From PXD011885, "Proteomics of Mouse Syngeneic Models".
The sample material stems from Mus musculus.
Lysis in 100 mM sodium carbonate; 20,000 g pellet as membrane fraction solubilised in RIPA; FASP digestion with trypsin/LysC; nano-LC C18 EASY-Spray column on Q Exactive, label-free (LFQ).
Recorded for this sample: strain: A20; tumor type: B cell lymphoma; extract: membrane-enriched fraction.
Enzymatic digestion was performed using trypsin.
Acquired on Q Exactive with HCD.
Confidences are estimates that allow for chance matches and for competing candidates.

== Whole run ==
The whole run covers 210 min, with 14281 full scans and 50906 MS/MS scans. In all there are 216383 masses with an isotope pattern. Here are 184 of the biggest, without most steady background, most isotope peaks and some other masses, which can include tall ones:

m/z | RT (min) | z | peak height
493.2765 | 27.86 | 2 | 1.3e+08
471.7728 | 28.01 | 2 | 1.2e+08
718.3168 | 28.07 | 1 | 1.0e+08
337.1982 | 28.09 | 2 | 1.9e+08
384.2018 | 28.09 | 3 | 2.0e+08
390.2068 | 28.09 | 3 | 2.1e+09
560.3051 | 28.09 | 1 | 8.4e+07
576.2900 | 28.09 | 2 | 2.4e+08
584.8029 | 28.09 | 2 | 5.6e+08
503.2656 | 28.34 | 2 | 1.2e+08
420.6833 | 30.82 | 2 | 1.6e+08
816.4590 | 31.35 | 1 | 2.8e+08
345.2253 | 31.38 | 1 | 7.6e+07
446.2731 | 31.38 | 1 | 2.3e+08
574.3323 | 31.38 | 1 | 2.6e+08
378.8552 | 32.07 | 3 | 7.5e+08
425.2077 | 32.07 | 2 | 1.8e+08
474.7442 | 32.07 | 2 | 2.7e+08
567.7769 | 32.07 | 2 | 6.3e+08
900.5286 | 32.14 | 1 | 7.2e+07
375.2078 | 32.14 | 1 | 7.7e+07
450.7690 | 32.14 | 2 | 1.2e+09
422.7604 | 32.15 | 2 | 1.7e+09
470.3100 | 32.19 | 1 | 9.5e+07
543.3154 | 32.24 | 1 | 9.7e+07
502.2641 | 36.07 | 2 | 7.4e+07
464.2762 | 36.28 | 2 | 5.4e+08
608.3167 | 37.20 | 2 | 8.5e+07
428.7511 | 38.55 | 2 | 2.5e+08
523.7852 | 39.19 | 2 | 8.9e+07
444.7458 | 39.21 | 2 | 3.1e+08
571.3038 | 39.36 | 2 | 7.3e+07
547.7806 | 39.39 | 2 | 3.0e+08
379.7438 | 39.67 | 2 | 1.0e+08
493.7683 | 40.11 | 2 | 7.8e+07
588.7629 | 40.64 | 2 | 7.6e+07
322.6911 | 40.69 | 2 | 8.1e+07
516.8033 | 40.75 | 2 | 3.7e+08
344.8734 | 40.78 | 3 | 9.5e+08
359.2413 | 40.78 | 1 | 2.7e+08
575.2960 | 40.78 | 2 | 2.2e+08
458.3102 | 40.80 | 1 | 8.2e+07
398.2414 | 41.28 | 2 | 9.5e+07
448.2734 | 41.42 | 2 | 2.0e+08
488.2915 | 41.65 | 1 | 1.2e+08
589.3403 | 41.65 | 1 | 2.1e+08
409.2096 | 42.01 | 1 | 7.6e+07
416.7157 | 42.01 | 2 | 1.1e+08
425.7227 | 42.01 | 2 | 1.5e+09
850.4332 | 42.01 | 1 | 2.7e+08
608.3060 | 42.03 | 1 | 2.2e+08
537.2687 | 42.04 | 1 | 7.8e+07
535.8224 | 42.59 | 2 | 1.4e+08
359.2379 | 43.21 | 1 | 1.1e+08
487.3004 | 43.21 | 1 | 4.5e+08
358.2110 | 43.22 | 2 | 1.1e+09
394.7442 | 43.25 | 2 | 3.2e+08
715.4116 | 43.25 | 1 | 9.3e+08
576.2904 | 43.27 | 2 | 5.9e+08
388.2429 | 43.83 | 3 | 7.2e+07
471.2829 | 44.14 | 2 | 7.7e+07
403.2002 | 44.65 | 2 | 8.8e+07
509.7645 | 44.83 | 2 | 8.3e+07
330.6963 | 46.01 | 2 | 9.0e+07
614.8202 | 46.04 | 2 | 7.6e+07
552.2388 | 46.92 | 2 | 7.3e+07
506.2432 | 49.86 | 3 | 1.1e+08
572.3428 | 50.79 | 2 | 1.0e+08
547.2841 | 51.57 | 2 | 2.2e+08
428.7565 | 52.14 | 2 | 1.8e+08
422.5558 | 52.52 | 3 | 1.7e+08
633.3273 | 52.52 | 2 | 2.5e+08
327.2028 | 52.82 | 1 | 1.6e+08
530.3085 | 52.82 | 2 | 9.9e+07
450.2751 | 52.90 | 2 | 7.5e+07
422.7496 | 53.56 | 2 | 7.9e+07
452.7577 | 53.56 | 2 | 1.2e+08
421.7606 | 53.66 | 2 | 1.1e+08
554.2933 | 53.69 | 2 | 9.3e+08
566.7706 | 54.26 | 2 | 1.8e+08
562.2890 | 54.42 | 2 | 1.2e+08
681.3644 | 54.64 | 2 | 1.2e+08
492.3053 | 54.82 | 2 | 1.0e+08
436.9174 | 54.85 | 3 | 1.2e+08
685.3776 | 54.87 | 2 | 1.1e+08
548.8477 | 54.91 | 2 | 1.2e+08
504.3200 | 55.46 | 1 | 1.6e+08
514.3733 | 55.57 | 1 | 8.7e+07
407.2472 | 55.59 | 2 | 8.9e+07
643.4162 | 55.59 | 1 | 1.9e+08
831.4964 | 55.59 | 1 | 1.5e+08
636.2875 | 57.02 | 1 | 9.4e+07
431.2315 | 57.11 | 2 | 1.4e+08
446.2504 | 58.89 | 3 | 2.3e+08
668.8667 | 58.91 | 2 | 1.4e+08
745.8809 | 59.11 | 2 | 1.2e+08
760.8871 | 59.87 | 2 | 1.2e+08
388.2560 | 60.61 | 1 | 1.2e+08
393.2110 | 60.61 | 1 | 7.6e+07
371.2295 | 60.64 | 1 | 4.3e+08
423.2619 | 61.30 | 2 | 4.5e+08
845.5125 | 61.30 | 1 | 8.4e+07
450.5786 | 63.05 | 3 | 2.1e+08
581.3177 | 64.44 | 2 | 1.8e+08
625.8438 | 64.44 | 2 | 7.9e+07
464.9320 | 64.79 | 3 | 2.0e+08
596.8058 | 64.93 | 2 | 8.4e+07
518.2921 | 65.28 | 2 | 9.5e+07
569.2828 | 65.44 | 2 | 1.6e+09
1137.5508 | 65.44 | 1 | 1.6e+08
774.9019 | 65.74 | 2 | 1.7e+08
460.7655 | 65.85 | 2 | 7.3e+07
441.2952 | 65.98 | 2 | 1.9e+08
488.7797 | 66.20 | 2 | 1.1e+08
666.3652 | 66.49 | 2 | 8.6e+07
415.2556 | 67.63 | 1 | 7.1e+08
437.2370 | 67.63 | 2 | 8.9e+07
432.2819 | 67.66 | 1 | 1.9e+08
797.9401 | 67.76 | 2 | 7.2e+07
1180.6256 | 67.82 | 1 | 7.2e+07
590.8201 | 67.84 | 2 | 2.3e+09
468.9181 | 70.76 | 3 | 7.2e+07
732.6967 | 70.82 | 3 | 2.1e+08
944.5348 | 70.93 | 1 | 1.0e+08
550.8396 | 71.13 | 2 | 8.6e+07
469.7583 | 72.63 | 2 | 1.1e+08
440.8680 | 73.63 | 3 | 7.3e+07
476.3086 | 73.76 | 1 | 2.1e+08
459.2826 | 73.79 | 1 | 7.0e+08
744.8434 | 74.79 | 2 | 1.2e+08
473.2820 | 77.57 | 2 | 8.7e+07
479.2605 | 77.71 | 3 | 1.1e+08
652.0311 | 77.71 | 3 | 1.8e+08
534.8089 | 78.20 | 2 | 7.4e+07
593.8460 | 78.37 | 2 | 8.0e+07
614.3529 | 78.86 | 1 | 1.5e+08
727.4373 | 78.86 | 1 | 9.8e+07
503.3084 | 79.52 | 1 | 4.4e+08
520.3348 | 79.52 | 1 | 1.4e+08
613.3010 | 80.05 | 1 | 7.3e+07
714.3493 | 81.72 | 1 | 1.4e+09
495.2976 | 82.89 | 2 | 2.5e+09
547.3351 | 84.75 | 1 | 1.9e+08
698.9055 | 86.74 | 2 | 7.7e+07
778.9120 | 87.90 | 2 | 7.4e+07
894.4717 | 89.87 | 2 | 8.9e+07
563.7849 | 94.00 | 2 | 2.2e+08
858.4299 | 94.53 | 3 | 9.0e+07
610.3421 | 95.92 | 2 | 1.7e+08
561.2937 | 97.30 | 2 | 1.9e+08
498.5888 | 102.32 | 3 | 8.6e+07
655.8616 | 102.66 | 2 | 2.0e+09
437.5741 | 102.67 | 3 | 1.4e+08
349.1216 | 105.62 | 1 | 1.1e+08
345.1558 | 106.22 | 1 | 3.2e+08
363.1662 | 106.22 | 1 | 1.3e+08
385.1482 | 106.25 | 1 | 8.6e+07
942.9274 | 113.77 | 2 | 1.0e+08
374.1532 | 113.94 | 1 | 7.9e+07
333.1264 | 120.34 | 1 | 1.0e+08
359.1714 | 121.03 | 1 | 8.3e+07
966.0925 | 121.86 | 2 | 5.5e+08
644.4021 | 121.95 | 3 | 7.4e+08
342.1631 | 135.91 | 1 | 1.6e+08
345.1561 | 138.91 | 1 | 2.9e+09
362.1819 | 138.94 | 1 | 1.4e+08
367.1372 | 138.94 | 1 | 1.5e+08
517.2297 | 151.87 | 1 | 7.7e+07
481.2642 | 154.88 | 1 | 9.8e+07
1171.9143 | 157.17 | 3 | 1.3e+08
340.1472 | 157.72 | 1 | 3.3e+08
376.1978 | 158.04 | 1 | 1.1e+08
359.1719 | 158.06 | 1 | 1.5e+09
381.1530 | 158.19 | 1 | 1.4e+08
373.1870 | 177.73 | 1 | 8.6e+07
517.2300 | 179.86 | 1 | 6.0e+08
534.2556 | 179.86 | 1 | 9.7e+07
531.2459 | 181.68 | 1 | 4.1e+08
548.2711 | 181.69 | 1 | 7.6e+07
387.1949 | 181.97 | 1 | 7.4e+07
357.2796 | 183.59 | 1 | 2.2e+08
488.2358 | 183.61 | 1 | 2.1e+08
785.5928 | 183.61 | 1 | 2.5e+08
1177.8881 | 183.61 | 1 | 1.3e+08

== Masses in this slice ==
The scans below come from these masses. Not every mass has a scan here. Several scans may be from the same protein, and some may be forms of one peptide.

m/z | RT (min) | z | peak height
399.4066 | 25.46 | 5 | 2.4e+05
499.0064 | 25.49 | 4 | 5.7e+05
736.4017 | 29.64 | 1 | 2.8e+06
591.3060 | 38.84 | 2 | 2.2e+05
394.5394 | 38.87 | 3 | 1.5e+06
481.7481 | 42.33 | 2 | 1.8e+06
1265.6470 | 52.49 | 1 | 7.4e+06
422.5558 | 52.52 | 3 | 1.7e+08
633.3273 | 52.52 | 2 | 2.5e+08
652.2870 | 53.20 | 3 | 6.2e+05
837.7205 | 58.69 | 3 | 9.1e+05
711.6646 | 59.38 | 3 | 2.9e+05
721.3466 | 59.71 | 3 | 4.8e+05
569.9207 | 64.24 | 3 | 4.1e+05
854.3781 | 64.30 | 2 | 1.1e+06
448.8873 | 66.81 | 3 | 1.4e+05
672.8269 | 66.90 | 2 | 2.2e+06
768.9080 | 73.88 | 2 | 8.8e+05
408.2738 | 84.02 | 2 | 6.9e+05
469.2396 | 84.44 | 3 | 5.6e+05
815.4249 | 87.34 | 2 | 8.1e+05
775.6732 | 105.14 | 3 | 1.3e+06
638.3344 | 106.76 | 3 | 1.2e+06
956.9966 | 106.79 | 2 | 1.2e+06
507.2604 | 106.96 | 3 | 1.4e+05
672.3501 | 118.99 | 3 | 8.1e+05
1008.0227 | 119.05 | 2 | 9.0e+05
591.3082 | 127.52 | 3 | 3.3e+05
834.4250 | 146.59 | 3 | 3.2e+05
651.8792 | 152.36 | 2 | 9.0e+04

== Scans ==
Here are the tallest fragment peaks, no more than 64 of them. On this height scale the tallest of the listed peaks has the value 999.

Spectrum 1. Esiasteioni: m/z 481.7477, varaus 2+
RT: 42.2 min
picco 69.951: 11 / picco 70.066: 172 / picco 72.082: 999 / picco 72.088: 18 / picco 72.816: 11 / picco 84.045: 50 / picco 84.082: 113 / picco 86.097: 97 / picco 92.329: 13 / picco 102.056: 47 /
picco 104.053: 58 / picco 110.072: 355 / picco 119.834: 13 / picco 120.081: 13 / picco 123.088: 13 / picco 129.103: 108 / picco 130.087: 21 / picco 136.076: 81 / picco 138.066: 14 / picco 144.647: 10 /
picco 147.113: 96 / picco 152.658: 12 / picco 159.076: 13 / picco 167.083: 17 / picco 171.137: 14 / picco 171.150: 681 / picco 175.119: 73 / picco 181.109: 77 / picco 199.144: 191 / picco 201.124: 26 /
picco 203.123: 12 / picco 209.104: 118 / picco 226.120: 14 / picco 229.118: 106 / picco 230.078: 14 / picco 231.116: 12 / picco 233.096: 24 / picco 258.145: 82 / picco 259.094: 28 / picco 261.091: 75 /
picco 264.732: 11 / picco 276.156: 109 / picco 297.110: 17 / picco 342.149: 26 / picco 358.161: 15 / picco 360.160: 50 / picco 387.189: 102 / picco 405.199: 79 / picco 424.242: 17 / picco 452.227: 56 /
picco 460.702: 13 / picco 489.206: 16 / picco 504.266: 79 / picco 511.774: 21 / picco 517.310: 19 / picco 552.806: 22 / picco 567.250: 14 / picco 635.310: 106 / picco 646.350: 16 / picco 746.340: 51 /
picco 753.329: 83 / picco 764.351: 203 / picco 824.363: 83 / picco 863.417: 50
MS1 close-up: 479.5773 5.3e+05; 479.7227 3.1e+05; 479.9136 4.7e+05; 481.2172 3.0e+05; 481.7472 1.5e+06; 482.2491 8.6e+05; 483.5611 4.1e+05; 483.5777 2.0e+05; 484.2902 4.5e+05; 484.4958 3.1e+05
Candidate peptides:
  VVEMVEEK (confidence 99%)
Peak annotations: 147.11 -> y1, 276.16 -> y2, 405.20 -> y3, 504.27 -> y4, 635.31 -> y5, 764.35 -> y6, 863.42 -> y7, 199.14 -> b2, 129.10 -> y1-H2O, 130.09 -> y1-NH3, 258.15 -> y2-H2O, 387.19 -> y3-H2O, 746.34 -> y6-H2O, 171.15 -> a2, 201.12 -> VE-CO internal, 203.12 -> MV-CO internal, 229.12 -> VE internal, 231.12 -> MV internal, 233.10 -> EM-CO internal, 259.09 -> EE internal, 261.09 -> EM internal, 342.15 -> VEM-H2O internal, 358.16 -> VEE internal, 360.16 -> VEM internal, 489.21 -> EMVE internal, 72.08 -> V immonium, 84.05 -> E-H2O immonium, 84.08 -> K-NH3 immonium, 102.06 -> E immonium, 104.05 -> M immonium

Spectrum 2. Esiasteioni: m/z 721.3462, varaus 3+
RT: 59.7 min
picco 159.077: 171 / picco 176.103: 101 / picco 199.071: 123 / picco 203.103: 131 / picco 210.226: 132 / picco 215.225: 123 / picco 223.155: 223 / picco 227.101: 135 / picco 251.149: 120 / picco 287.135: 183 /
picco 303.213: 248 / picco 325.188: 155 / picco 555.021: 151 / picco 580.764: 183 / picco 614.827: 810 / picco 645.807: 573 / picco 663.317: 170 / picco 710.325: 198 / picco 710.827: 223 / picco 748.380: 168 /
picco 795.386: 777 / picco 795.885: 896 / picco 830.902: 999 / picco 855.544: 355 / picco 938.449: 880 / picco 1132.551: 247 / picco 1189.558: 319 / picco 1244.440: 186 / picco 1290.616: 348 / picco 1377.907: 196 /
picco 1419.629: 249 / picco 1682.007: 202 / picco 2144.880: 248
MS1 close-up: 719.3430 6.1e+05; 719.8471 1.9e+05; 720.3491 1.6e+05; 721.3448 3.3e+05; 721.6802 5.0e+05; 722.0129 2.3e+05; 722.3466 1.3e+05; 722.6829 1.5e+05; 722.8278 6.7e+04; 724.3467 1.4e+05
Candidate peptides:
  SAQSQAGLETGPESALC(+57.02)GDRK (confidence 99%)
Peak annotations: 303.21 -> y2, 748.38 -> y6, 1132.55 -> y10, 1189.56 -> y11, 1290.62 -> y12, 645.81 -> y12++, 1419.63 -> y13, 710.33 -> y13++, 795.39 -> y15++, 830.90 -> y16++, 938.45 -> y18++, 159.08 -> b2, 287.14 -> b3, 227.10 -> PE internal, 710.83 -> y13++ isotope, 795.89 -> y15++ isotope

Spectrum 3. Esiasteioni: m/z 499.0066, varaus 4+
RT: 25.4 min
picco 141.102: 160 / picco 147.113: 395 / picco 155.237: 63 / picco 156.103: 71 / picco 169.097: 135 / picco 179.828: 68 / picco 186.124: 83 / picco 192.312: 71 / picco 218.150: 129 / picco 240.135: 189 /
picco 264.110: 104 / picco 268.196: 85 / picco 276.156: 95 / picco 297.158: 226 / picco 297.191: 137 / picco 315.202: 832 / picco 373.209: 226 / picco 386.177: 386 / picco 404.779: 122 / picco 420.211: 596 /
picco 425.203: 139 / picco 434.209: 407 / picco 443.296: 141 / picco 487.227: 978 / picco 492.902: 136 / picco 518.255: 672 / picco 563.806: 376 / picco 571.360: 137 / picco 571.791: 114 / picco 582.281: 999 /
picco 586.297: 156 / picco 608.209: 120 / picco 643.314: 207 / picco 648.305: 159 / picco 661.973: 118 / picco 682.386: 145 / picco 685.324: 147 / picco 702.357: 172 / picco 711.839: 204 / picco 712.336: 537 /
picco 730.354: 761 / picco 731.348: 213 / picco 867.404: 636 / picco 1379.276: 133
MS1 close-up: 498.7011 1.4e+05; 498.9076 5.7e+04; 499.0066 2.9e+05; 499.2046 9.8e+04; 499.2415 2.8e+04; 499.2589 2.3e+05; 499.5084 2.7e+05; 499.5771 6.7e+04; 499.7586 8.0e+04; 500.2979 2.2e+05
Candidate peptides:
  RNDTVGSHPAQMQQKPAK (confidence 99%)
Peak annotations: 147.11 -> y1, 218.15 -> y2, 315.20 -> y3, 443.30 -> y4, 571.36 -> y5, 563.81 -> y10++, 386.18 -> b3, 487.23 -> b4, 586.30 -> b5, 643.31 -> b6, 730.35 -> b7, 867.40 -> b8, 434.21 -> b8++, 518.26 -> b10++, 582.28 -> b11++, 711.84 -> b13++, 297.19 -> y3-H2O, 682.39 -> y6-NH3, 712.34 -> b7-H2O, 425.20 -> b8-H2O++, 702.36 -> a7, 141.10 -> PA-CO internal, 169.10 -> PA internal, 297.16 -> PAQ internal

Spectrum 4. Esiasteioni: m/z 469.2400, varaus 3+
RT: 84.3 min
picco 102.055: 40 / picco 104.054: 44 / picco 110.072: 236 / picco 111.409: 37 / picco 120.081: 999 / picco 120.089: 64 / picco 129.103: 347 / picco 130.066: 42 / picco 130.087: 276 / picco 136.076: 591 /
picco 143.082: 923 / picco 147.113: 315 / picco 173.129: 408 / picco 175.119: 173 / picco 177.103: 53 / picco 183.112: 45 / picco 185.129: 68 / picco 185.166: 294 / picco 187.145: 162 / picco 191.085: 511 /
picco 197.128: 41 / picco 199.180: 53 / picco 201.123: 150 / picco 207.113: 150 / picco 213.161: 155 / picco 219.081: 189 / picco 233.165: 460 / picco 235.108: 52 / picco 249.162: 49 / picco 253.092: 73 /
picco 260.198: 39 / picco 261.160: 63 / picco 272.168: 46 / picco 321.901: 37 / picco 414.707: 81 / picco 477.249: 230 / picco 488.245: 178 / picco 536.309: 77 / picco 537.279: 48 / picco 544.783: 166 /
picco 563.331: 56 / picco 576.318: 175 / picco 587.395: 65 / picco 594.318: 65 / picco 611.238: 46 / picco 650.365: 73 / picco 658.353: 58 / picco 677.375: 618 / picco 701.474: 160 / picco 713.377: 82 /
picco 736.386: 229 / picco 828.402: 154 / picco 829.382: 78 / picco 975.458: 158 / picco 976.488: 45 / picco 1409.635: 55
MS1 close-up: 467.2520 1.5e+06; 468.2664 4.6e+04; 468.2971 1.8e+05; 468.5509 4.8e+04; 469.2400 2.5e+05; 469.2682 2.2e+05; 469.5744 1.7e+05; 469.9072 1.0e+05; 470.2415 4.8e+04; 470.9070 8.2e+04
Candidate peptides:
  SMVLFDHVGC(+57.02)LK (confidence 99%)
Peak annotations: 147.11 -> y1, 260.20 -> y2, 477.25 -> y4, 576.32 -> y5, 713.38 -> y6, 828.40 -> y7, 414.71 -> y7++, 488.25 -> y8++, 544.78 -> y9++, 594.32 -> y10++, 219.08 -> b2, 129.10 -> y1-H2O, 130.09 -> y1-NH3, 191.09 -> a2, 104.05 -> M immonium, 110.07 -> H immonium, 120.08 -> F immonium

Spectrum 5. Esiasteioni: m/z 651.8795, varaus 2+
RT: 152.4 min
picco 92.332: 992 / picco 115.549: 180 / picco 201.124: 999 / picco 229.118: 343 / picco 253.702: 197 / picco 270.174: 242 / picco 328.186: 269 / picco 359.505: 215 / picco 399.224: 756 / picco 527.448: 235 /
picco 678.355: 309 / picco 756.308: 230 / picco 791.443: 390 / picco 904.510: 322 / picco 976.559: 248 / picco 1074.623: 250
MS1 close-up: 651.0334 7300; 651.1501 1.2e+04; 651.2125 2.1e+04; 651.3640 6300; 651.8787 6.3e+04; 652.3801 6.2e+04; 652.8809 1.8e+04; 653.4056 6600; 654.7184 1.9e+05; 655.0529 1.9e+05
Candidate peptides:
  DIVAIILNEFR (confidence 99%)
Peak annotations: 678.36 -> y5, 791.44 -> y6, 904.51 -> y7, 1074.62 -> y9, 229.12 -> b2, 328.19 -> b3, 399.22 -> b4, 201.12 -> a2

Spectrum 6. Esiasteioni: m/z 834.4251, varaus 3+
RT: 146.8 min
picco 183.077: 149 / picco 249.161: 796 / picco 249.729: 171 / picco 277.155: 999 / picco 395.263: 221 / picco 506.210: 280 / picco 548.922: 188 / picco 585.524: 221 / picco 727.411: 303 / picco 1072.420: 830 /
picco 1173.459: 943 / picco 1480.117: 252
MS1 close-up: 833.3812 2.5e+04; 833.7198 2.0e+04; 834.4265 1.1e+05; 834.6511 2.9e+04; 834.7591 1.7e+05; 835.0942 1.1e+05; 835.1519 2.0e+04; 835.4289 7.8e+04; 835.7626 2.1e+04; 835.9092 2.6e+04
Candidate peptides:
  IYVPALIFGQLLTSSNYDDDEK (confidence 60%)
  something unlisted (confidence 40%)
Peak annotations: 506.21 -> y4, 1072.42 -> y9, 1173.46 -> y10, 277.16 -> b2, 249.16 -> a2, 395.26 -> PALI internal

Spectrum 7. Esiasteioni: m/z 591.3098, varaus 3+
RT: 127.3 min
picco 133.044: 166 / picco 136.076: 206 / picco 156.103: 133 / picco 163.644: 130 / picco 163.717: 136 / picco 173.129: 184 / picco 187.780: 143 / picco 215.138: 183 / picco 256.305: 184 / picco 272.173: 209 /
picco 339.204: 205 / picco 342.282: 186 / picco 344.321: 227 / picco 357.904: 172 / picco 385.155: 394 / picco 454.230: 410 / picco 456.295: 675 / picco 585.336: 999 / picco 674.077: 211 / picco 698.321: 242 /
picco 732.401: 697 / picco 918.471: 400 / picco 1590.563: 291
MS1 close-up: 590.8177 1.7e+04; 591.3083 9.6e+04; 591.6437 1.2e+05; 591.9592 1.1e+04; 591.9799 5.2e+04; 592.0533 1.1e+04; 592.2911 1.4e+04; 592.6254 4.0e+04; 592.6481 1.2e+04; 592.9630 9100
Candidate peptides:
  ELC(+57.02)LPLQDAFEALPR (confidence 90%)
Peak annotations: 272.17 -> y2, 456.30 -> y4, 585.34 -> y5, 732.40 -> y6, 918.47 -> y8, 385.16 -> b3-H2O, 215.14 -> a2, 339.20 -> PLQ internal, 454.23 -> PLQD internal, 133.04 -> C(cam) immonium

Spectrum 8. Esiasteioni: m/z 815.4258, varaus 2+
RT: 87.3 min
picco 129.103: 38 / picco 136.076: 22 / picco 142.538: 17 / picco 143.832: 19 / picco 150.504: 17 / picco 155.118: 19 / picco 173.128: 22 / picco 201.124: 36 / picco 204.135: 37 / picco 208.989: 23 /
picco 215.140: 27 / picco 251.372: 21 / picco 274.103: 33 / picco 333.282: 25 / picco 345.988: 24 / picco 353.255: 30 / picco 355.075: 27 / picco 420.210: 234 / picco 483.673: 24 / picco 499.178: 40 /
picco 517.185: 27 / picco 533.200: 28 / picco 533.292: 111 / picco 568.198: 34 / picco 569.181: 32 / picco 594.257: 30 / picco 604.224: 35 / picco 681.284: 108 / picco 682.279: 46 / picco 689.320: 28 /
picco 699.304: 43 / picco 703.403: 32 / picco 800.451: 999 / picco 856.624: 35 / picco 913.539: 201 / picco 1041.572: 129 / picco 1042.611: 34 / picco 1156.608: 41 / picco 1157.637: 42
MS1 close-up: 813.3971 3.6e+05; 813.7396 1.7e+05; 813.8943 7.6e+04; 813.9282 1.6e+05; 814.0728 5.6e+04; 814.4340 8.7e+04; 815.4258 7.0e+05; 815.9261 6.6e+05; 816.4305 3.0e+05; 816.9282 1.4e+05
Candidate peptides:
  LSTGDDGALPGLISEGK (confidence 99%)
Peak annotations: 204.14 -> y2, 420.21 -> y4, 533.29 -> y5, 703.40 -> y7, 800.45 -> y8, 913.54 -> y9, 1156.61 -> y12, 201.12 -> b2, 129.10 -> y1-H2O, 699.30 -> b8-H2O, 173.13 -> a2, 274.10 -> TGD internal

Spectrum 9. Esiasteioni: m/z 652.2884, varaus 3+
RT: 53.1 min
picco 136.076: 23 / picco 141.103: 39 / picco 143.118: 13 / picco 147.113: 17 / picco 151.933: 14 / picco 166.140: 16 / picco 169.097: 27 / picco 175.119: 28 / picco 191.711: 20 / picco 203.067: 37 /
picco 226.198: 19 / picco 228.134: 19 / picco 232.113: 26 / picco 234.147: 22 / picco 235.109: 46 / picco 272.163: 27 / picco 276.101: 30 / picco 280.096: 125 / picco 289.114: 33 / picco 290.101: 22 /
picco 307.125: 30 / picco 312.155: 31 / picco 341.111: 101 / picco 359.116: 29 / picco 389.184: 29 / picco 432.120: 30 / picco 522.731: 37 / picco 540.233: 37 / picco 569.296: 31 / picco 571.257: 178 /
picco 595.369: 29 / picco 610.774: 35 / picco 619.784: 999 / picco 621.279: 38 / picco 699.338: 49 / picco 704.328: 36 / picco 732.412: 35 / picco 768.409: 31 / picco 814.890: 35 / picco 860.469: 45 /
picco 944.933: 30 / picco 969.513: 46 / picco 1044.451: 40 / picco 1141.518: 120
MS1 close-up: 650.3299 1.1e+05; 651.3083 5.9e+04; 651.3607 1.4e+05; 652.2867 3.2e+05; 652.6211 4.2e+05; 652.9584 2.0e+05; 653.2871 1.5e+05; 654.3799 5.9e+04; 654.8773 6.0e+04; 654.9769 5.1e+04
Candidate peptides:
  DSSC(+57.02)VPAPPTEDHC(+57.02)GVAR (confidence 90%)
Peak annotations: 175.12 -> y1, 699.34 -> y6, 1044.45 -> y9, 522.73 -> y9++, 1141.52 -> y10, 571.26 -> y10++, 619.78 -> y11++, 203.07 -> b2, 290.10 -> b3, 610.77 -> y11-H2O++, 432.12 -> b4-H2O, 141.10 -> PA-CO internal, 169.10 -> PA internal, 228.13 -> GVA internal, 540.23 -> PPTED internal

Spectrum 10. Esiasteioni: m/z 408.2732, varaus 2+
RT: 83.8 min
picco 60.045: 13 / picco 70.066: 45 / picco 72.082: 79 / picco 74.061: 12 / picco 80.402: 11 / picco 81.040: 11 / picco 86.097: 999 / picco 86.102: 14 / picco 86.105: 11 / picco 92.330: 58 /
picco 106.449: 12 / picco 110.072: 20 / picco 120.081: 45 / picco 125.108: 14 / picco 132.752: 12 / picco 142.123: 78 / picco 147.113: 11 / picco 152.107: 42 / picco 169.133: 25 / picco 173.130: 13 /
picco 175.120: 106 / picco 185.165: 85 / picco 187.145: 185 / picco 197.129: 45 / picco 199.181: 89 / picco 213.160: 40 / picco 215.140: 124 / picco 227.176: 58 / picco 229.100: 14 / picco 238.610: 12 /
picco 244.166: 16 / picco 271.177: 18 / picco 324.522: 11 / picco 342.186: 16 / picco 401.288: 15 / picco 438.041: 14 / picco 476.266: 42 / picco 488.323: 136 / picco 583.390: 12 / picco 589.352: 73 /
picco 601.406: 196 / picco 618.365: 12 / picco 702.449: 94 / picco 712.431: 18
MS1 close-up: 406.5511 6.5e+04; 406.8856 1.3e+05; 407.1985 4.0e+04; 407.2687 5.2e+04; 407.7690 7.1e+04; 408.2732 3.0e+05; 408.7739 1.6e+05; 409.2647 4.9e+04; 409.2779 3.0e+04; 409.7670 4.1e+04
Candidate peptides:
  LTLSLLR (confidence 90%)
Peak annotations: 175.12 -> y1, 401.29 -> y3, 488.32 -> y4, 601.41 -> y5, 702.45 -> y6, 215.14 -> b2, 271.18 -> y2-NH3, 583.39 -> y5-H2O, 197.13 -> b2-H2O, 187.15 -> a2, 199.18 -> LL-CO internal, 227.18 -> LL internal, 60.05 -> S immonium, 74.06 -> T immonium, 86.10 -> L/I immonium

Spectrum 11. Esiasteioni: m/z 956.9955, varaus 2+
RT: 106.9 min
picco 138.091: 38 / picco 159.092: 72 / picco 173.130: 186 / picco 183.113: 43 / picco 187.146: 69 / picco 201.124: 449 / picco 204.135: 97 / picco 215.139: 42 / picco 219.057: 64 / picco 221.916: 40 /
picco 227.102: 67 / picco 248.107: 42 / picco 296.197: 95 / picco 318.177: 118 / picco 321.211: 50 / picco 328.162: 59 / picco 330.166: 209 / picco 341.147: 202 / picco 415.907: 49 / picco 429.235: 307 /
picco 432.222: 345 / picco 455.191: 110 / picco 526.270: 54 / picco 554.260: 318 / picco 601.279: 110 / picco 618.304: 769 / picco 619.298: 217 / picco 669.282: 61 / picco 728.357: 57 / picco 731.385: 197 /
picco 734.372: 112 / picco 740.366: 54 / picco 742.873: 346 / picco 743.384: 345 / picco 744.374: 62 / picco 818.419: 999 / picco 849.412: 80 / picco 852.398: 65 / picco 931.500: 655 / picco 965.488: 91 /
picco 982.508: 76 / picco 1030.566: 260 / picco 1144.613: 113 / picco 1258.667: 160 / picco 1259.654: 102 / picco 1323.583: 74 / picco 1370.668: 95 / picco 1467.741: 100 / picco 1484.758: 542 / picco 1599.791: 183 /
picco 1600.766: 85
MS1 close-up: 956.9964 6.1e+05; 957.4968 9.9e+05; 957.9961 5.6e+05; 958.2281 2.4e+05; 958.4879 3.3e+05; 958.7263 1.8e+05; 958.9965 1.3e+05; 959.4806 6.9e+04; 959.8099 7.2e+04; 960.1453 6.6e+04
Candidate peptides:
  VTIDPENNVISIWNNGK (confidence 99%)
Peak annotations: 204.14 -> y2, 318.18 -> y3, 432.22 -> y4, 618.30 -> y5, 731.39 -> y6, 818.42 -> y7, 931.50 -> y8, 1030.57 -> y9, 1144.61 -> y10, 1258.67 -> y11, 1484.76 -> y13, 742.87 -> y13++, 1599.79 -> y14, 201.12 -> b2, 429.24 -> b4, 601.28 -> y5-NH3, 1370.67 -> y12-NH3, 1467.74 -> y13-NH3, 734.37 -> y13-NH3++, 183.11 -> b2-H2O, 296.20 -> b3-H2O, 173.13 -> a2, 187.15 -> TI-CO internal, 215.14 -> TI internal, 227.10 -> PE internal, 328.16 -> NNV internal, 330.17 -> TID internal, 341.15 -> PEN internal, 455.19 -> PENN internal, 554.26 -> PENNV internal, 159.09 -> W immonium

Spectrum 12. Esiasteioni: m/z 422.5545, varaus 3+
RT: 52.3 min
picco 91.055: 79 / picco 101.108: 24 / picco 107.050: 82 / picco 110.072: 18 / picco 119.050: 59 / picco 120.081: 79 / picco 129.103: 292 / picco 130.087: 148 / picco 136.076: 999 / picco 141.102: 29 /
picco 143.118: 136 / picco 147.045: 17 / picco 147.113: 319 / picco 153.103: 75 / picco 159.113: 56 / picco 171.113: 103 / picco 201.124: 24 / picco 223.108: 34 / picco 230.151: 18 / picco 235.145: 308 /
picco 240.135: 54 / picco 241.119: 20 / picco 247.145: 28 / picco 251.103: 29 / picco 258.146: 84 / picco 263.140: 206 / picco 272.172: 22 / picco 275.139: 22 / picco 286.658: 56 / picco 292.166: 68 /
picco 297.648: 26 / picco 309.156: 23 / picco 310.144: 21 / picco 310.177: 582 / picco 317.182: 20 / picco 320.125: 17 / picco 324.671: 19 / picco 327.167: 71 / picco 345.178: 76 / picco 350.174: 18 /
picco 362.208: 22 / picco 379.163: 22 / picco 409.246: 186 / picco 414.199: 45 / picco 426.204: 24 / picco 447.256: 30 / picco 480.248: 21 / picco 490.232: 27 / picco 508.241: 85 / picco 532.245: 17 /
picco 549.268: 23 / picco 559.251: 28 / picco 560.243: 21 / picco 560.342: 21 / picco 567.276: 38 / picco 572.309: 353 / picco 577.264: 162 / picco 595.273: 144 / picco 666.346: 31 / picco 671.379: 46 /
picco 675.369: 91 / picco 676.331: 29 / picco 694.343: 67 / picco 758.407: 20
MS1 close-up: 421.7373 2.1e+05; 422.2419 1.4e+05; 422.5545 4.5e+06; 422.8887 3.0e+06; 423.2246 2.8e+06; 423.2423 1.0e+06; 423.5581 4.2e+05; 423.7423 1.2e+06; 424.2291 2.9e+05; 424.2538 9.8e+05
Candidate peptides:
  KESYSVYVYK (confidence 99%)
Peak annotations: 147.11 -> y1, 310.18 -> y2, 409.25 -> y3, 572.31 -> y4, 286.66 -> y4++, 671.38 -> y5, 758.41 -> y6, 258.15 -> b2, 345.18 -> b3, 508.24 -> b4, 595.27 -> b5, 694.34 -> b6, 129.10 -> y1-H2O, 130.09 -> y1-NH3, 292.17 -> y2-H2O, 240.14 -> b2-H2O, 241.12 -> b2-NH3, 327.17 -> b3-H2O, 490.23 -> b4-H2O, 577.26 -> b5-H2O, 676.33 -> b6-H2O, 101.11 -> a1, 230.15 -> a2, 317.18 -> a3, 480.25 -> a4, 567.28 -> a5, 666.35 -> a6, 223.11 -> SY-CO internal, 235.15 -> VY-CO internal, 251.10 -> SY internal, 263.14 -> VY internal, 350.17 -> YSV internal, 362.21 -> VYV internal, 426.20 -> YVY internal, 136.08 -> Y immonium

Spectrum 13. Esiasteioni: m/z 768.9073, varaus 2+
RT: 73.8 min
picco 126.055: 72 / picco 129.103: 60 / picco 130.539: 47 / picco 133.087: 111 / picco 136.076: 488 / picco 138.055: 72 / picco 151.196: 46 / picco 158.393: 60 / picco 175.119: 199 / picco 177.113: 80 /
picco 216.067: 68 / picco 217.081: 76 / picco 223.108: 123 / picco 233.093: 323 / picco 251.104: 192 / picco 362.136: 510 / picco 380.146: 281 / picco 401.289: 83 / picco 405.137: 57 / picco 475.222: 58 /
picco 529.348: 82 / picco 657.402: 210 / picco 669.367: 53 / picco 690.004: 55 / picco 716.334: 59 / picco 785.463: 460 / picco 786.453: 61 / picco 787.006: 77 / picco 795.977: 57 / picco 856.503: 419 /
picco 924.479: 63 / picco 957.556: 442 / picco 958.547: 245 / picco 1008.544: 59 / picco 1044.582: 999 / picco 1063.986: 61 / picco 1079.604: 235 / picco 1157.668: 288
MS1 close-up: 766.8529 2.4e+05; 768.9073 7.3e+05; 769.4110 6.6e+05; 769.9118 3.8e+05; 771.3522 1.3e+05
Candidate peptides:
  YSELSTAQQQLIR (confidence 99%)
Peak annotations: 175.12 -> y1, 401.29 -> y3, 529.35 -> y4, 657.40 -> y5, 785.46 -> y6, 856.50 -> y7, 957.56 -> y8, 1044.58 -> y9, 1157.67 -> y10, 251.10 -> b2, 380.15 -> b3, 233.09 -> b2-H2O, 362.14 -> b3-H2O, 475.22 -> b4-H2O, 223.11 -> a2, 217.08 -> SE internal, 136.08 -> Y immonium

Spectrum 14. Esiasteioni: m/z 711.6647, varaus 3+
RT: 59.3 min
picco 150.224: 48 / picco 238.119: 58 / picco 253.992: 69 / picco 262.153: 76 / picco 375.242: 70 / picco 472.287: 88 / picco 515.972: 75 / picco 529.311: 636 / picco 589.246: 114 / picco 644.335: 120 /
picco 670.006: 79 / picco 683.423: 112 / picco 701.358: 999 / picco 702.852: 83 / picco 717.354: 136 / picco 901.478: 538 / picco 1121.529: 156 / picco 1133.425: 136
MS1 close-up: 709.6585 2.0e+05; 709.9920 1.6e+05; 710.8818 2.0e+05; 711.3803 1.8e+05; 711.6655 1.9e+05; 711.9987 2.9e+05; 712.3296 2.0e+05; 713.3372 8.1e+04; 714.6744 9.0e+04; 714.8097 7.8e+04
Candidate peptides:
  SSSGSEHSTEGSVSLGDGPLSR (confidence 90%)
Peak annotations: 262.15 -> y2, 375.24 -> y3, 472.29 -> y4, 529.31 -> y5, 644.34 -> y6, 701.36 -> y7, 901.48 -> y9, 1133.43 -> b12

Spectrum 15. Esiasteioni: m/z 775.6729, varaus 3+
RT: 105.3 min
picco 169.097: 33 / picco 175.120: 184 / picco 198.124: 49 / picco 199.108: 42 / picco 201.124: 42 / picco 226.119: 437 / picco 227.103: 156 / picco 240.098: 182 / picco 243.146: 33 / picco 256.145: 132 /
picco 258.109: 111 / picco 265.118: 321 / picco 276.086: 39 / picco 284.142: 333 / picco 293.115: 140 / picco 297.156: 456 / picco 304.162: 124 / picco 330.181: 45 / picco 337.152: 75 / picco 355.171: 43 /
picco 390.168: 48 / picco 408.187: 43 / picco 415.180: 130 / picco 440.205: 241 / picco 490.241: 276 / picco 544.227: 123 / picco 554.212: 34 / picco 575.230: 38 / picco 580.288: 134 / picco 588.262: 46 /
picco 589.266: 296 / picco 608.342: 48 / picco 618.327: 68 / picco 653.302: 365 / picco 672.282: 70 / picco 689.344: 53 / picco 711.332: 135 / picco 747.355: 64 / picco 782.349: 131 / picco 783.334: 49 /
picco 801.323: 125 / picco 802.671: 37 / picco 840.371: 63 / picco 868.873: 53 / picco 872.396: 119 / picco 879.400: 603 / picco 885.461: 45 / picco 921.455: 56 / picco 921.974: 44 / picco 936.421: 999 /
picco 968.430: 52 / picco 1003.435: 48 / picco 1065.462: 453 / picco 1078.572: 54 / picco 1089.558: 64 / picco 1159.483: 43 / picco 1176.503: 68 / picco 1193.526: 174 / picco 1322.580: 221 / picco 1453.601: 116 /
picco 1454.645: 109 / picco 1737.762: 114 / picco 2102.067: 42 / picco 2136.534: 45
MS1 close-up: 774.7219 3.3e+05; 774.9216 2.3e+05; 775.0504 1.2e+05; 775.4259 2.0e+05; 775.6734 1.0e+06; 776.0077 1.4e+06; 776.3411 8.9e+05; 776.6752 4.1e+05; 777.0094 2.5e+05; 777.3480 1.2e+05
Candidate peptides:
  YEPQAPWMEQEGPEYWER (confidence 99%)
Peak annotations: 175.12 -> y1, 304.16 -> y2, 490.24 -> y3, 653.30 -> y4, 782.35 -> y5, 879.40 -> y6, 440.21 -> y6++, 936.42 -> y7, 1065.46 -> y8, 1193.53 -> y9, 1322.58 -> y10, 1453.60 -> y11, 868.87 -> y13++, 968.43 -> y15++, 293.12 -> b2, 390.17 -> b3, 589.27 -> b5, 872.40 -> b7, 1003.44 -> b8, 1176.50 -> y9-NH3, 588.26 -> y9-H2O++, 265.12 -> a2, 169.10 -> AP internal, 198.12 -> PQ-CO internal, 199.11 -> EP-CO internal, 226.12 -> PQ internal, 227.10 -> EP internal, 240.10 -> EQ-H2O internal, 256.15 -> PW-CO internal, 258.11 -> EQ internal, 284.14 -> PW internal, 297.16 -> PQA internal, 415.18 -> PWM internal, 544.23 -> PWME internal, 575.23 -> WMEQ internal, 580.29 -> PQAPW internal, 672.28 -> PWMEQ internal, 711.33 -> PQAPWM internal, 801.32 -> PWMEQE internal

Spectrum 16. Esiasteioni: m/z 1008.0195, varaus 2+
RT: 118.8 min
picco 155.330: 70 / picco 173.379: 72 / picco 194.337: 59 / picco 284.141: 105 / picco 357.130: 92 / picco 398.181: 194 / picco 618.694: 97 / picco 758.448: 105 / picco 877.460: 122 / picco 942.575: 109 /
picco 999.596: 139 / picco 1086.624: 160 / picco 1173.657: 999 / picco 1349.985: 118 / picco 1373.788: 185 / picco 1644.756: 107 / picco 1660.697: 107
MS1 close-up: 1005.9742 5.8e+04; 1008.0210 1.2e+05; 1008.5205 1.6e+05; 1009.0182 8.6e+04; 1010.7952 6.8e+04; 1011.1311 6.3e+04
Candidate peptides:
  EDPWNSISSGALTGAVLAAR (confidence 90%)
Peak annotations: 758.45 -> y8, 942.58 -> y10, 999.60 -> y11, 1086.62 -> y12, 1173.66 -> y13, 1373.79 -> y15, 877.46 -> y18-NH3++, 284.14 -> PW internal, 398.18 -> PWN internal

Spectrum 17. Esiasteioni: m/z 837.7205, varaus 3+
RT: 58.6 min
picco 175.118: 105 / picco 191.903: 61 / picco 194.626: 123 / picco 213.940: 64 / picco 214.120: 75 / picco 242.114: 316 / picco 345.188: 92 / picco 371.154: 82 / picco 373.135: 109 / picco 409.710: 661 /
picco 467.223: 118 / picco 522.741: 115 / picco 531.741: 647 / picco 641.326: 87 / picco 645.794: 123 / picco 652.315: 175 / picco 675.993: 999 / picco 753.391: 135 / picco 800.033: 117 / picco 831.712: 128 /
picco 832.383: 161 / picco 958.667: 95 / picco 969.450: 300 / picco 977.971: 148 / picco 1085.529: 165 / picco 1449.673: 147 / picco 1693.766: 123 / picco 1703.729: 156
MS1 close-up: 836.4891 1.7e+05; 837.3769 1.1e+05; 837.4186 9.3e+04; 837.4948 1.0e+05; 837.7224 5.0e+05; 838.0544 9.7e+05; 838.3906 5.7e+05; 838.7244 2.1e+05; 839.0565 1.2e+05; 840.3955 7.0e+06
Candidate peptides:
  (+42.01)-AGAEDAPGRQPELDEDETAEGRR (confidence 90%)
Peak annotations: 175.12 -> y1, 194.63 -> y3++, 345.19 -> y6++, 409.71 -> y7++, 467.22 -> y8++, 531.74 -> y9++, 645.79 -> y11++, 977.97 -> y17++, 800.03 -> y22+++, 242.11 -> b3, 371.15 -> b4, 1449.67 -> b14, 522.74 -> y9-H2O++, 969.45 -> y17-NH3++, 214.12 -> a3, 831.71 -> parent-H2O+++, 373.14 -> GAED internal

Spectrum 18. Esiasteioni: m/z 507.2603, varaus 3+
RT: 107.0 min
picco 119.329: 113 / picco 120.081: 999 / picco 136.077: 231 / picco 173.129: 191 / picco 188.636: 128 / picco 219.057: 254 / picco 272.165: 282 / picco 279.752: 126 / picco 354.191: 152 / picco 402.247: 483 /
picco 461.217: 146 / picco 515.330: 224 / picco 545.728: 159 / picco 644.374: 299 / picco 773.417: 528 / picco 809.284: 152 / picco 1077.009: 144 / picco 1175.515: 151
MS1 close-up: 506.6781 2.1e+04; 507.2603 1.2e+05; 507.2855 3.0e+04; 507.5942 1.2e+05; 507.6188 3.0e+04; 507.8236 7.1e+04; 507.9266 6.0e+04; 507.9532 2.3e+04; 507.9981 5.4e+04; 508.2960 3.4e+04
Candidate peptides:
  QMNPYIEEILNR (confidence 90%)
Peak annotations: 402.25 -> y3, 515.33 -> y4, 644.37 -> y5, 773.42 -> y6, 136.08 -> Y immonium

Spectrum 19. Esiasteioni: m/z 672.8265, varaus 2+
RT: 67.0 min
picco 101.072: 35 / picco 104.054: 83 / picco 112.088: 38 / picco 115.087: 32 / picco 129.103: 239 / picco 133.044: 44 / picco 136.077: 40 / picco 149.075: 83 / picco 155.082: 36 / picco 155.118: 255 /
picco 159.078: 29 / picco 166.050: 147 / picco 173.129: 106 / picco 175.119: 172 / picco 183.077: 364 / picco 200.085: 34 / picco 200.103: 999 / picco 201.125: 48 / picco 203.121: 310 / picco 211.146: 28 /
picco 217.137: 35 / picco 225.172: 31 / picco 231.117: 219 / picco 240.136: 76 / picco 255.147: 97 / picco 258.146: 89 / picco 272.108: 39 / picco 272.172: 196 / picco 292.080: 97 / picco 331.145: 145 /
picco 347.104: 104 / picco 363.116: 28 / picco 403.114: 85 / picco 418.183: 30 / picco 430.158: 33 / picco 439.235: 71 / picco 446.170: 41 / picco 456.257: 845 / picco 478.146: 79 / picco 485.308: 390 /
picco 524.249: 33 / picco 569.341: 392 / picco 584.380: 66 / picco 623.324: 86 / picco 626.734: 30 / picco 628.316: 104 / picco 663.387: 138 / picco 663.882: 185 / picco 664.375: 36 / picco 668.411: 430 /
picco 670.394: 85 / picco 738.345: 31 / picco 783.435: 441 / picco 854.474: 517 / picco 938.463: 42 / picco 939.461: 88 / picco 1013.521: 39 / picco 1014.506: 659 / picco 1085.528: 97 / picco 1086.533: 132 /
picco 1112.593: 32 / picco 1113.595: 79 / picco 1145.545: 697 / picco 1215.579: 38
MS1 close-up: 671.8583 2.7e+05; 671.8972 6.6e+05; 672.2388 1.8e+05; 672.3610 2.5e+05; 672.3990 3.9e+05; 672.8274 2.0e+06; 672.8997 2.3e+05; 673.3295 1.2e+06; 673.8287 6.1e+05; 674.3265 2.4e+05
Candidate peptides:
  AQMC(+57.02)ADVLPSPR (confidence 99%)
Peak annotations: 175.12 -> y1, 272.17 -> y2, 456.26 -> y4, 569.34 -> y5, 668.41 -> y6, 783.44 -> y7, 854.47 -> y8, 1014.51 -> y9, 1145.55 -> y10, 200.10 -> b2, 331.15 -> b3, 255.15 -> y2-NH3, 439.24 -> y4-NH3, 183.08 -> b2-NH3, 211.15 -> LP internal, 292.08 -> MC(+57.02) internal, 347.10 -> C(+57.02)AD internal, 363.12 -> MC(+57.02)A internal, 446.17 -> C(+57.02)ADV internal, 478.15 -> MC(+57.02)AD internal, 101.07 -> Q immonium, 104.05 -> M immonium, 112.09 -> R-NH3 immonium, 133.04 -> C(cam) immonium

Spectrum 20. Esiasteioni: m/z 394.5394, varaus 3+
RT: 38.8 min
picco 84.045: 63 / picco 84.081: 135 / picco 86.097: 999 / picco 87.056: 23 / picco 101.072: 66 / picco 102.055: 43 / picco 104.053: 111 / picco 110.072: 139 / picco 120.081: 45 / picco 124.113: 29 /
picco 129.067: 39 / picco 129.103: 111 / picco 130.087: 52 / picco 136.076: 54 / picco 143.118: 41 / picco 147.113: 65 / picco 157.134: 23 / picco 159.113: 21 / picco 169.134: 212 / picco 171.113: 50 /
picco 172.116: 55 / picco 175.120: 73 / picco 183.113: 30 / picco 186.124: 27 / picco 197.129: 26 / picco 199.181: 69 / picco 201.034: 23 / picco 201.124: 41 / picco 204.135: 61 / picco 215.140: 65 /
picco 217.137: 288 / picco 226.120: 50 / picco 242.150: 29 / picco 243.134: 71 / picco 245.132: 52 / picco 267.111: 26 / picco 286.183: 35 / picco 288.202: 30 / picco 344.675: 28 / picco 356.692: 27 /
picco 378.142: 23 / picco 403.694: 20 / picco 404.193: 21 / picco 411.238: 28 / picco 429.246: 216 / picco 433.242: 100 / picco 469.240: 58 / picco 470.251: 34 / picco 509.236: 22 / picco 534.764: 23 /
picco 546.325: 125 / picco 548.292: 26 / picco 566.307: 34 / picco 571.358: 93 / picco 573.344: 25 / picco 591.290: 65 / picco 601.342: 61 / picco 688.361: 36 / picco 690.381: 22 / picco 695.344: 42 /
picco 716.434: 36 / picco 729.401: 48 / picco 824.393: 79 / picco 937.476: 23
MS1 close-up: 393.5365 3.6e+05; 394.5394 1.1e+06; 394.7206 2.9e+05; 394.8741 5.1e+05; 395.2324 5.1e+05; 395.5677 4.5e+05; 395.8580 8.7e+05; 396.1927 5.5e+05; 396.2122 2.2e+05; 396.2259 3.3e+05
Candidate peptides:
  IMLEEHPQGK (confidence 99%)
Peak annotations: 147.11 -> y1, 204.14 -> y2, 429.25 -> y4, 566.31 -> y5, 695.34 -> y6, 824.39 -> y7, 937.48 -> y8, 469.24 -> y8++, 534.76 -> y9++, 245.13 -> b2, 129.10 -> y1-H2O, 130.09 -> y1-NH3, 186.12 -> y2-H2O, 411.24 -> y4-H2O, 403.69 -> y7-H2O++, 217.14 -> a2, 215.14 -> LE-CO internal, 226.12 -> PQ internal, 243.13 -> LE internal, 267.11 -> EH internal, 509.24 -> LEEH internal, 84.05 -> E-H2O immonium, 84.08 -> K-NH3 immonium, 86.10 -> L/I immonium, 101.07 -> Q immonium, 102.06 -> E immonium, 104.05 -> M immonium, 110.07 -> H immonium, 404.19 -> y7-H2O++ isotope

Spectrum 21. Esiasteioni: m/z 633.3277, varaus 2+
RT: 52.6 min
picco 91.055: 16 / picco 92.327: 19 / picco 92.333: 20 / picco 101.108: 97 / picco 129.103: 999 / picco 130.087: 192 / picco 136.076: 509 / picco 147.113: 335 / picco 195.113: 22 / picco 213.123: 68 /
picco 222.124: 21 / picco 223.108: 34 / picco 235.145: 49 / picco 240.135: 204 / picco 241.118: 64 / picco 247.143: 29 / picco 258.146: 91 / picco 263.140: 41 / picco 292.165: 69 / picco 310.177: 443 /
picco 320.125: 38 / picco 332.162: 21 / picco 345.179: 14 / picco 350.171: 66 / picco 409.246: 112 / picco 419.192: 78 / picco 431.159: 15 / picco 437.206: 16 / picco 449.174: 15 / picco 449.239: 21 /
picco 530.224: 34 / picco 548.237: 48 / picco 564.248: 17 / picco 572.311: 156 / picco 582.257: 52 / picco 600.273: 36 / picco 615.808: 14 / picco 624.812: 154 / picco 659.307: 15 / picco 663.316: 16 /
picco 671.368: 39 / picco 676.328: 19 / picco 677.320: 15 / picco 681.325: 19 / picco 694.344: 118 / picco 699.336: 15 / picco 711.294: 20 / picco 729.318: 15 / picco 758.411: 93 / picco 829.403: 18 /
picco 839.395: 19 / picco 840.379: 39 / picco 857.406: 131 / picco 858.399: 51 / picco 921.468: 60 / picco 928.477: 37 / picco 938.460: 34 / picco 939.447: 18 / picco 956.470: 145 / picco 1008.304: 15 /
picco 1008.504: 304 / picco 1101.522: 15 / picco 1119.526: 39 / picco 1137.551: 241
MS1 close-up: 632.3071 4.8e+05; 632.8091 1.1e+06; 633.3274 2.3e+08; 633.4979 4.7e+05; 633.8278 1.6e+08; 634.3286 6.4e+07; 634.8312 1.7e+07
Same neutral mass as scan 12, in a different charge state and at about the same time. The peaks in common include scan 12's b2, b3, b6, y1, y2, y3, y4 and y6.
Candidate peptides:
  KESYSVYVYK (confidence 99%)
Peak annotations: 147.11 -> y1, 310.18 -> y2, 409.25 -> y3, 572.31 -> y4, 758.41 -> y6, 921.47 -> y7, 1008.50 -> y8, 1137.55 -> y9, 258.15 -> b2, 345.18 -> b3, 694.34 -> b6, 857.41 -> b7, 956.47 -> b8, 1119.53 -> b9, 129.10 -> y1-H2O, 130.09 -> y1-NH3, 292.17 -> y2-H2O, 240.14 -> b2-H2O, 241.12 -> b2-NH3, 676.33 -> b6-H2O, 677.32 -> b6-NH3, 839.40 -> b7-H2O, 840.38 -> b7-NH3, 938.46 -> b8-H2O, 939.45 -> b8-NH3, 1101.52 -> b9-H2O, 101.11 -> a1, 928.48 -> a8, 624.81 -> parent-NH3++, 235.15 -> VY-CO internal, 263.14 -> VY internal, 332.16 -> YSV-H2O internal, 350.17 -> YSV internal, 437.21 -> SYSV internal, 449.24 -> SVYV internal, 136.08 -> Y immonium

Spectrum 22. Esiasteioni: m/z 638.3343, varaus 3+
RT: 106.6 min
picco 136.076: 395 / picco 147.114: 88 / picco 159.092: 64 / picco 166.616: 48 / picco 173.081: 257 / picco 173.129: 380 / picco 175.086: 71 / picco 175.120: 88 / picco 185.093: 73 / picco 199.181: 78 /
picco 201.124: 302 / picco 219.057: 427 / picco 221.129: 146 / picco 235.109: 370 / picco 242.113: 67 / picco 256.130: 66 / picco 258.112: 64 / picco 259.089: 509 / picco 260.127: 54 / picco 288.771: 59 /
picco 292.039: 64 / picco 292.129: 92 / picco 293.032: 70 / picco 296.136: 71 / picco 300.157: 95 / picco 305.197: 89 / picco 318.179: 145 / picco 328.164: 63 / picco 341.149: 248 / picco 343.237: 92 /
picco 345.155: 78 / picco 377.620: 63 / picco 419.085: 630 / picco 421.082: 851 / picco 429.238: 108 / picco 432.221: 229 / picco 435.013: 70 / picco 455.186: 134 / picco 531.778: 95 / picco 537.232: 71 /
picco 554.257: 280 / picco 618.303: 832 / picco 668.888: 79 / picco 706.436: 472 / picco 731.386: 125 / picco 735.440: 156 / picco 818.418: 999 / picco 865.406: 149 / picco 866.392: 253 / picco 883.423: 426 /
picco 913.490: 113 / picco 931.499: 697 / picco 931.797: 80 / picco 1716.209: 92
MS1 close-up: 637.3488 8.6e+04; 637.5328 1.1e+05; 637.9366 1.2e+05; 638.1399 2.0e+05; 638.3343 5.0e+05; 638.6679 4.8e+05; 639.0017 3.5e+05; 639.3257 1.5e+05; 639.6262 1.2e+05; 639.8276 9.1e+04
The same neutral mass as scan 11, in a different charge state and at about the same time. The peaks in common include scan 11's b2, b4, y3, y4, y5, y6, y7 and y8.
Candidate peptides:
  VTIDPENNVISIWNNGK (confidence 99%)
Peak annotations: 147.11 -> y1, 318.18 -> y3, 432.22 -> y4, 618.30 -> y5, 731.39 -> y6, 818.42 -> y7, 931.50 -> y8, 201.12 -> b2, 429.24 -> b4, 883.42 -> b8, 913.49 -> y8-H2O, 865.41 -> b8-H2O, 866.39 -> b8-NH3, 173.13 -> a2, 328.16 -> NNV internal, 341.15 -> PEN internal, 554.26 -> PENNV internal, 159.09 -> W immonium

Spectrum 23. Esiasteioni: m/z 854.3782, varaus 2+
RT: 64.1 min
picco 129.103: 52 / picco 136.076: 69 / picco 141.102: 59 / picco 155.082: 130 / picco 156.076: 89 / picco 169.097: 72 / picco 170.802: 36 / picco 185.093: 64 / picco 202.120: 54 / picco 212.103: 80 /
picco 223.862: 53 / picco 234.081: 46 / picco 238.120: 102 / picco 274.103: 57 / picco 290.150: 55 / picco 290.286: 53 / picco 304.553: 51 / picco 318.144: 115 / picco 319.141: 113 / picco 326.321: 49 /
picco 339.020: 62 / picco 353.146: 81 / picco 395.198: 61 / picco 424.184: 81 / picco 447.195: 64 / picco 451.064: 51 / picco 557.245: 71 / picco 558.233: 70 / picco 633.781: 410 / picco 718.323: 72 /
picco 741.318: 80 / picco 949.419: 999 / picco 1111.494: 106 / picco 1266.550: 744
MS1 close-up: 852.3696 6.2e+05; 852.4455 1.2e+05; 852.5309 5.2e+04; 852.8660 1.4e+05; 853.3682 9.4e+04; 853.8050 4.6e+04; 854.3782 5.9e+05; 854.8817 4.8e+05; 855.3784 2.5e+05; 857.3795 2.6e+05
Candidate peptides:
  EGSPAPGYPNYQQYH (confidence 90%)
Peak annotations: 156.08 -> y1, 319.14 -> y2, 447.20 -> y3, 949.42 -> y7, 1266.55 -> y10, 633.78 -> y10++, 274.10 -> b3, 557.25 -> y4-H2O, 558.23 -> y4-NH3, 353.15 -> b4-H2O, 424.18 -> b5-H2O, 741.32 -> b8-H2O, 141.10 -> PA-CO internal, 155.08 -> PG internal, 169.10 -> PA internal, 185.09 -> SP internal, 212.10 -> PN internal, 318.14 -> PGY internal, 136.08 -> Y immonium

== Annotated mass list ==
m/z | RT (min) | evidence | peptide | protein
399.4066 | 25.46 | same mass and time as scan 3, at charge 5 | RNDTVGSHPAQMQQKPAK | Cnst
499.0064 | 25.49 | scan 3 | RNDTVGSHPAQMQQKPAK | Cnst
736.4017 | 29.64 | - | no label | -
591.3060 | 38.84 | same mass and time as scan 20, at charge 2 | IMLEEHPQGK | Icam2
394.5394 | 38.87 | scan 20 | IMLEEHPQGK | Icam2
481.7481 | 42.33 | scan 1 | VVEMVEEK | Larp1
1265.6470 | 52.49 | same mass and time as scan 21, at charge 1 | KESYSVYVYK | H2bc4 (or a close relative)
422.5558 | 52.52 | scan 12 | KESYSVYVYK | H2bc4 (or a close relative)
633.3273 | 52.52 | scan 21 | KESYSVYVYK | H2bc4 (or a close relative)
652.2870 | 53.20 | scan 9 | DSSC(+57.02)VPAPPTEDHC(+57.02)GVAR | Cnst
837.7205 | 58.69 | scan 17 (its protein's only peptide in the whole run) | (+42.01)-AGAEDAPGRQPELDEDETAEGRR | Predicted gene 20431 (E9PY39) (rests on one peptide)
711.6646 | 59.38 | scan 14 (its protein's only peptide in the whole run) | SSSGSEHSTEGSVSLGDGPLSR | Larp4 (rests on one peptide)
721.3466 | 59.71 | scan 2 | SAQSQAGLETGPESALC(+57.02)GDRK | Cnst
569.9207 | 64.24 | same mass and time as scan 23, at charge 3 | EGSPAPGYPNYQQYH | Timm17b
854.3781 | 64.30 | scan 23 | EGSPAPGYPNYQQYH | Timm17b
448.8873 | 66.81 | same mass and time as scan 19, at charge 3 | AQMC(+57.02)ADVLPSPR | Top2a
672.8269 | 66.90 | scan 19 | AQMC(+57.02)ADVLPSPR | Top2a
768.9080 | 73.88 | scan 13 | YSELSTAQQQLIR | Xpot
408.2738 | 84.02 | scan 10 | LTLSLLR | Icam2 (or a close relative)
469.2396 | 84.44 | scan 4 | SMVLFDHVGC(+57.02)LK | Top2a
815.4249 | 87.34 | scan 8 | LSTGDDGALPGLISEGK | Cnst
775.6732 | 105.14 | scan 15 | YEPQAPWMEQEGPEYWER | H2-L
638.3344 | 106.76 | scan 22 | VTIDPENNVISIWNNGK | Top2a
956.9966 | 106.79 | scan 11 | VTIDPENNVISIWNNGK | Top2a
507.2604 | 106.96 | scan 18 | QMNPYIEEILNR | Xpot
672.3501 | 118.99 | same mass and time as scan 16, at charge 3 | EDPWNSISSGALTGAVLAAR | Timm17b
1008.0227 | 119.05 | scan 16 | EDPWNSISSGALTGAVLAAR | Timm17b
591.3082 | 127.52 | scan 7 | ELC(+57.02)LPLQDAFEALPR | Cnst
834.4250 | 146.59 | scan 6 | IYVPALIFGQLLTSSNYDDDEK (uncertain) | Top2a, if the peptide is right
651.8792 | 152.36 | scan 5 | DIVAIILNEFR | Prim2

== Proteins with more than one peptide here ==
- Scans 2, 3, 7, 8 and 9: 5 peptides of Consortin (Cnst, Q8CBC4). These scans cover residues 387-404, 420-436, 444-458, 481-501 and 612-629 of its 711 residues.
- Scans 4, 11, 19 and 22: 3 peptides of DNA topoisomerase 2-alpha (Top2a, Q01320). These scans cover residues 106-122, 998-1009 and 1202-1213 of its 1528 residues. Scan 6 may belong here too.
- Scans 10 and 20: 2 peptides of Intercellular adhesion molecule 2 (Icam2, P35330). These scans cover residues 65-74 and 145-151 of its 277 residues. 1 of the peptides could also come from a close relative.
- Scans 13 and 18: 2 peptides of Exportin-T (Xpot, Q9CRT8). These scans cover residues 68-80 and 559-570 of its 963 residues.
- Scans 16 and 23: 2 peptides of Mitochondrial import inner membrane translocase subunit Tim17-B (Timm17b, Q9Z0V7). These scans cover residues 87-106 and 158-172 of its 172 residues.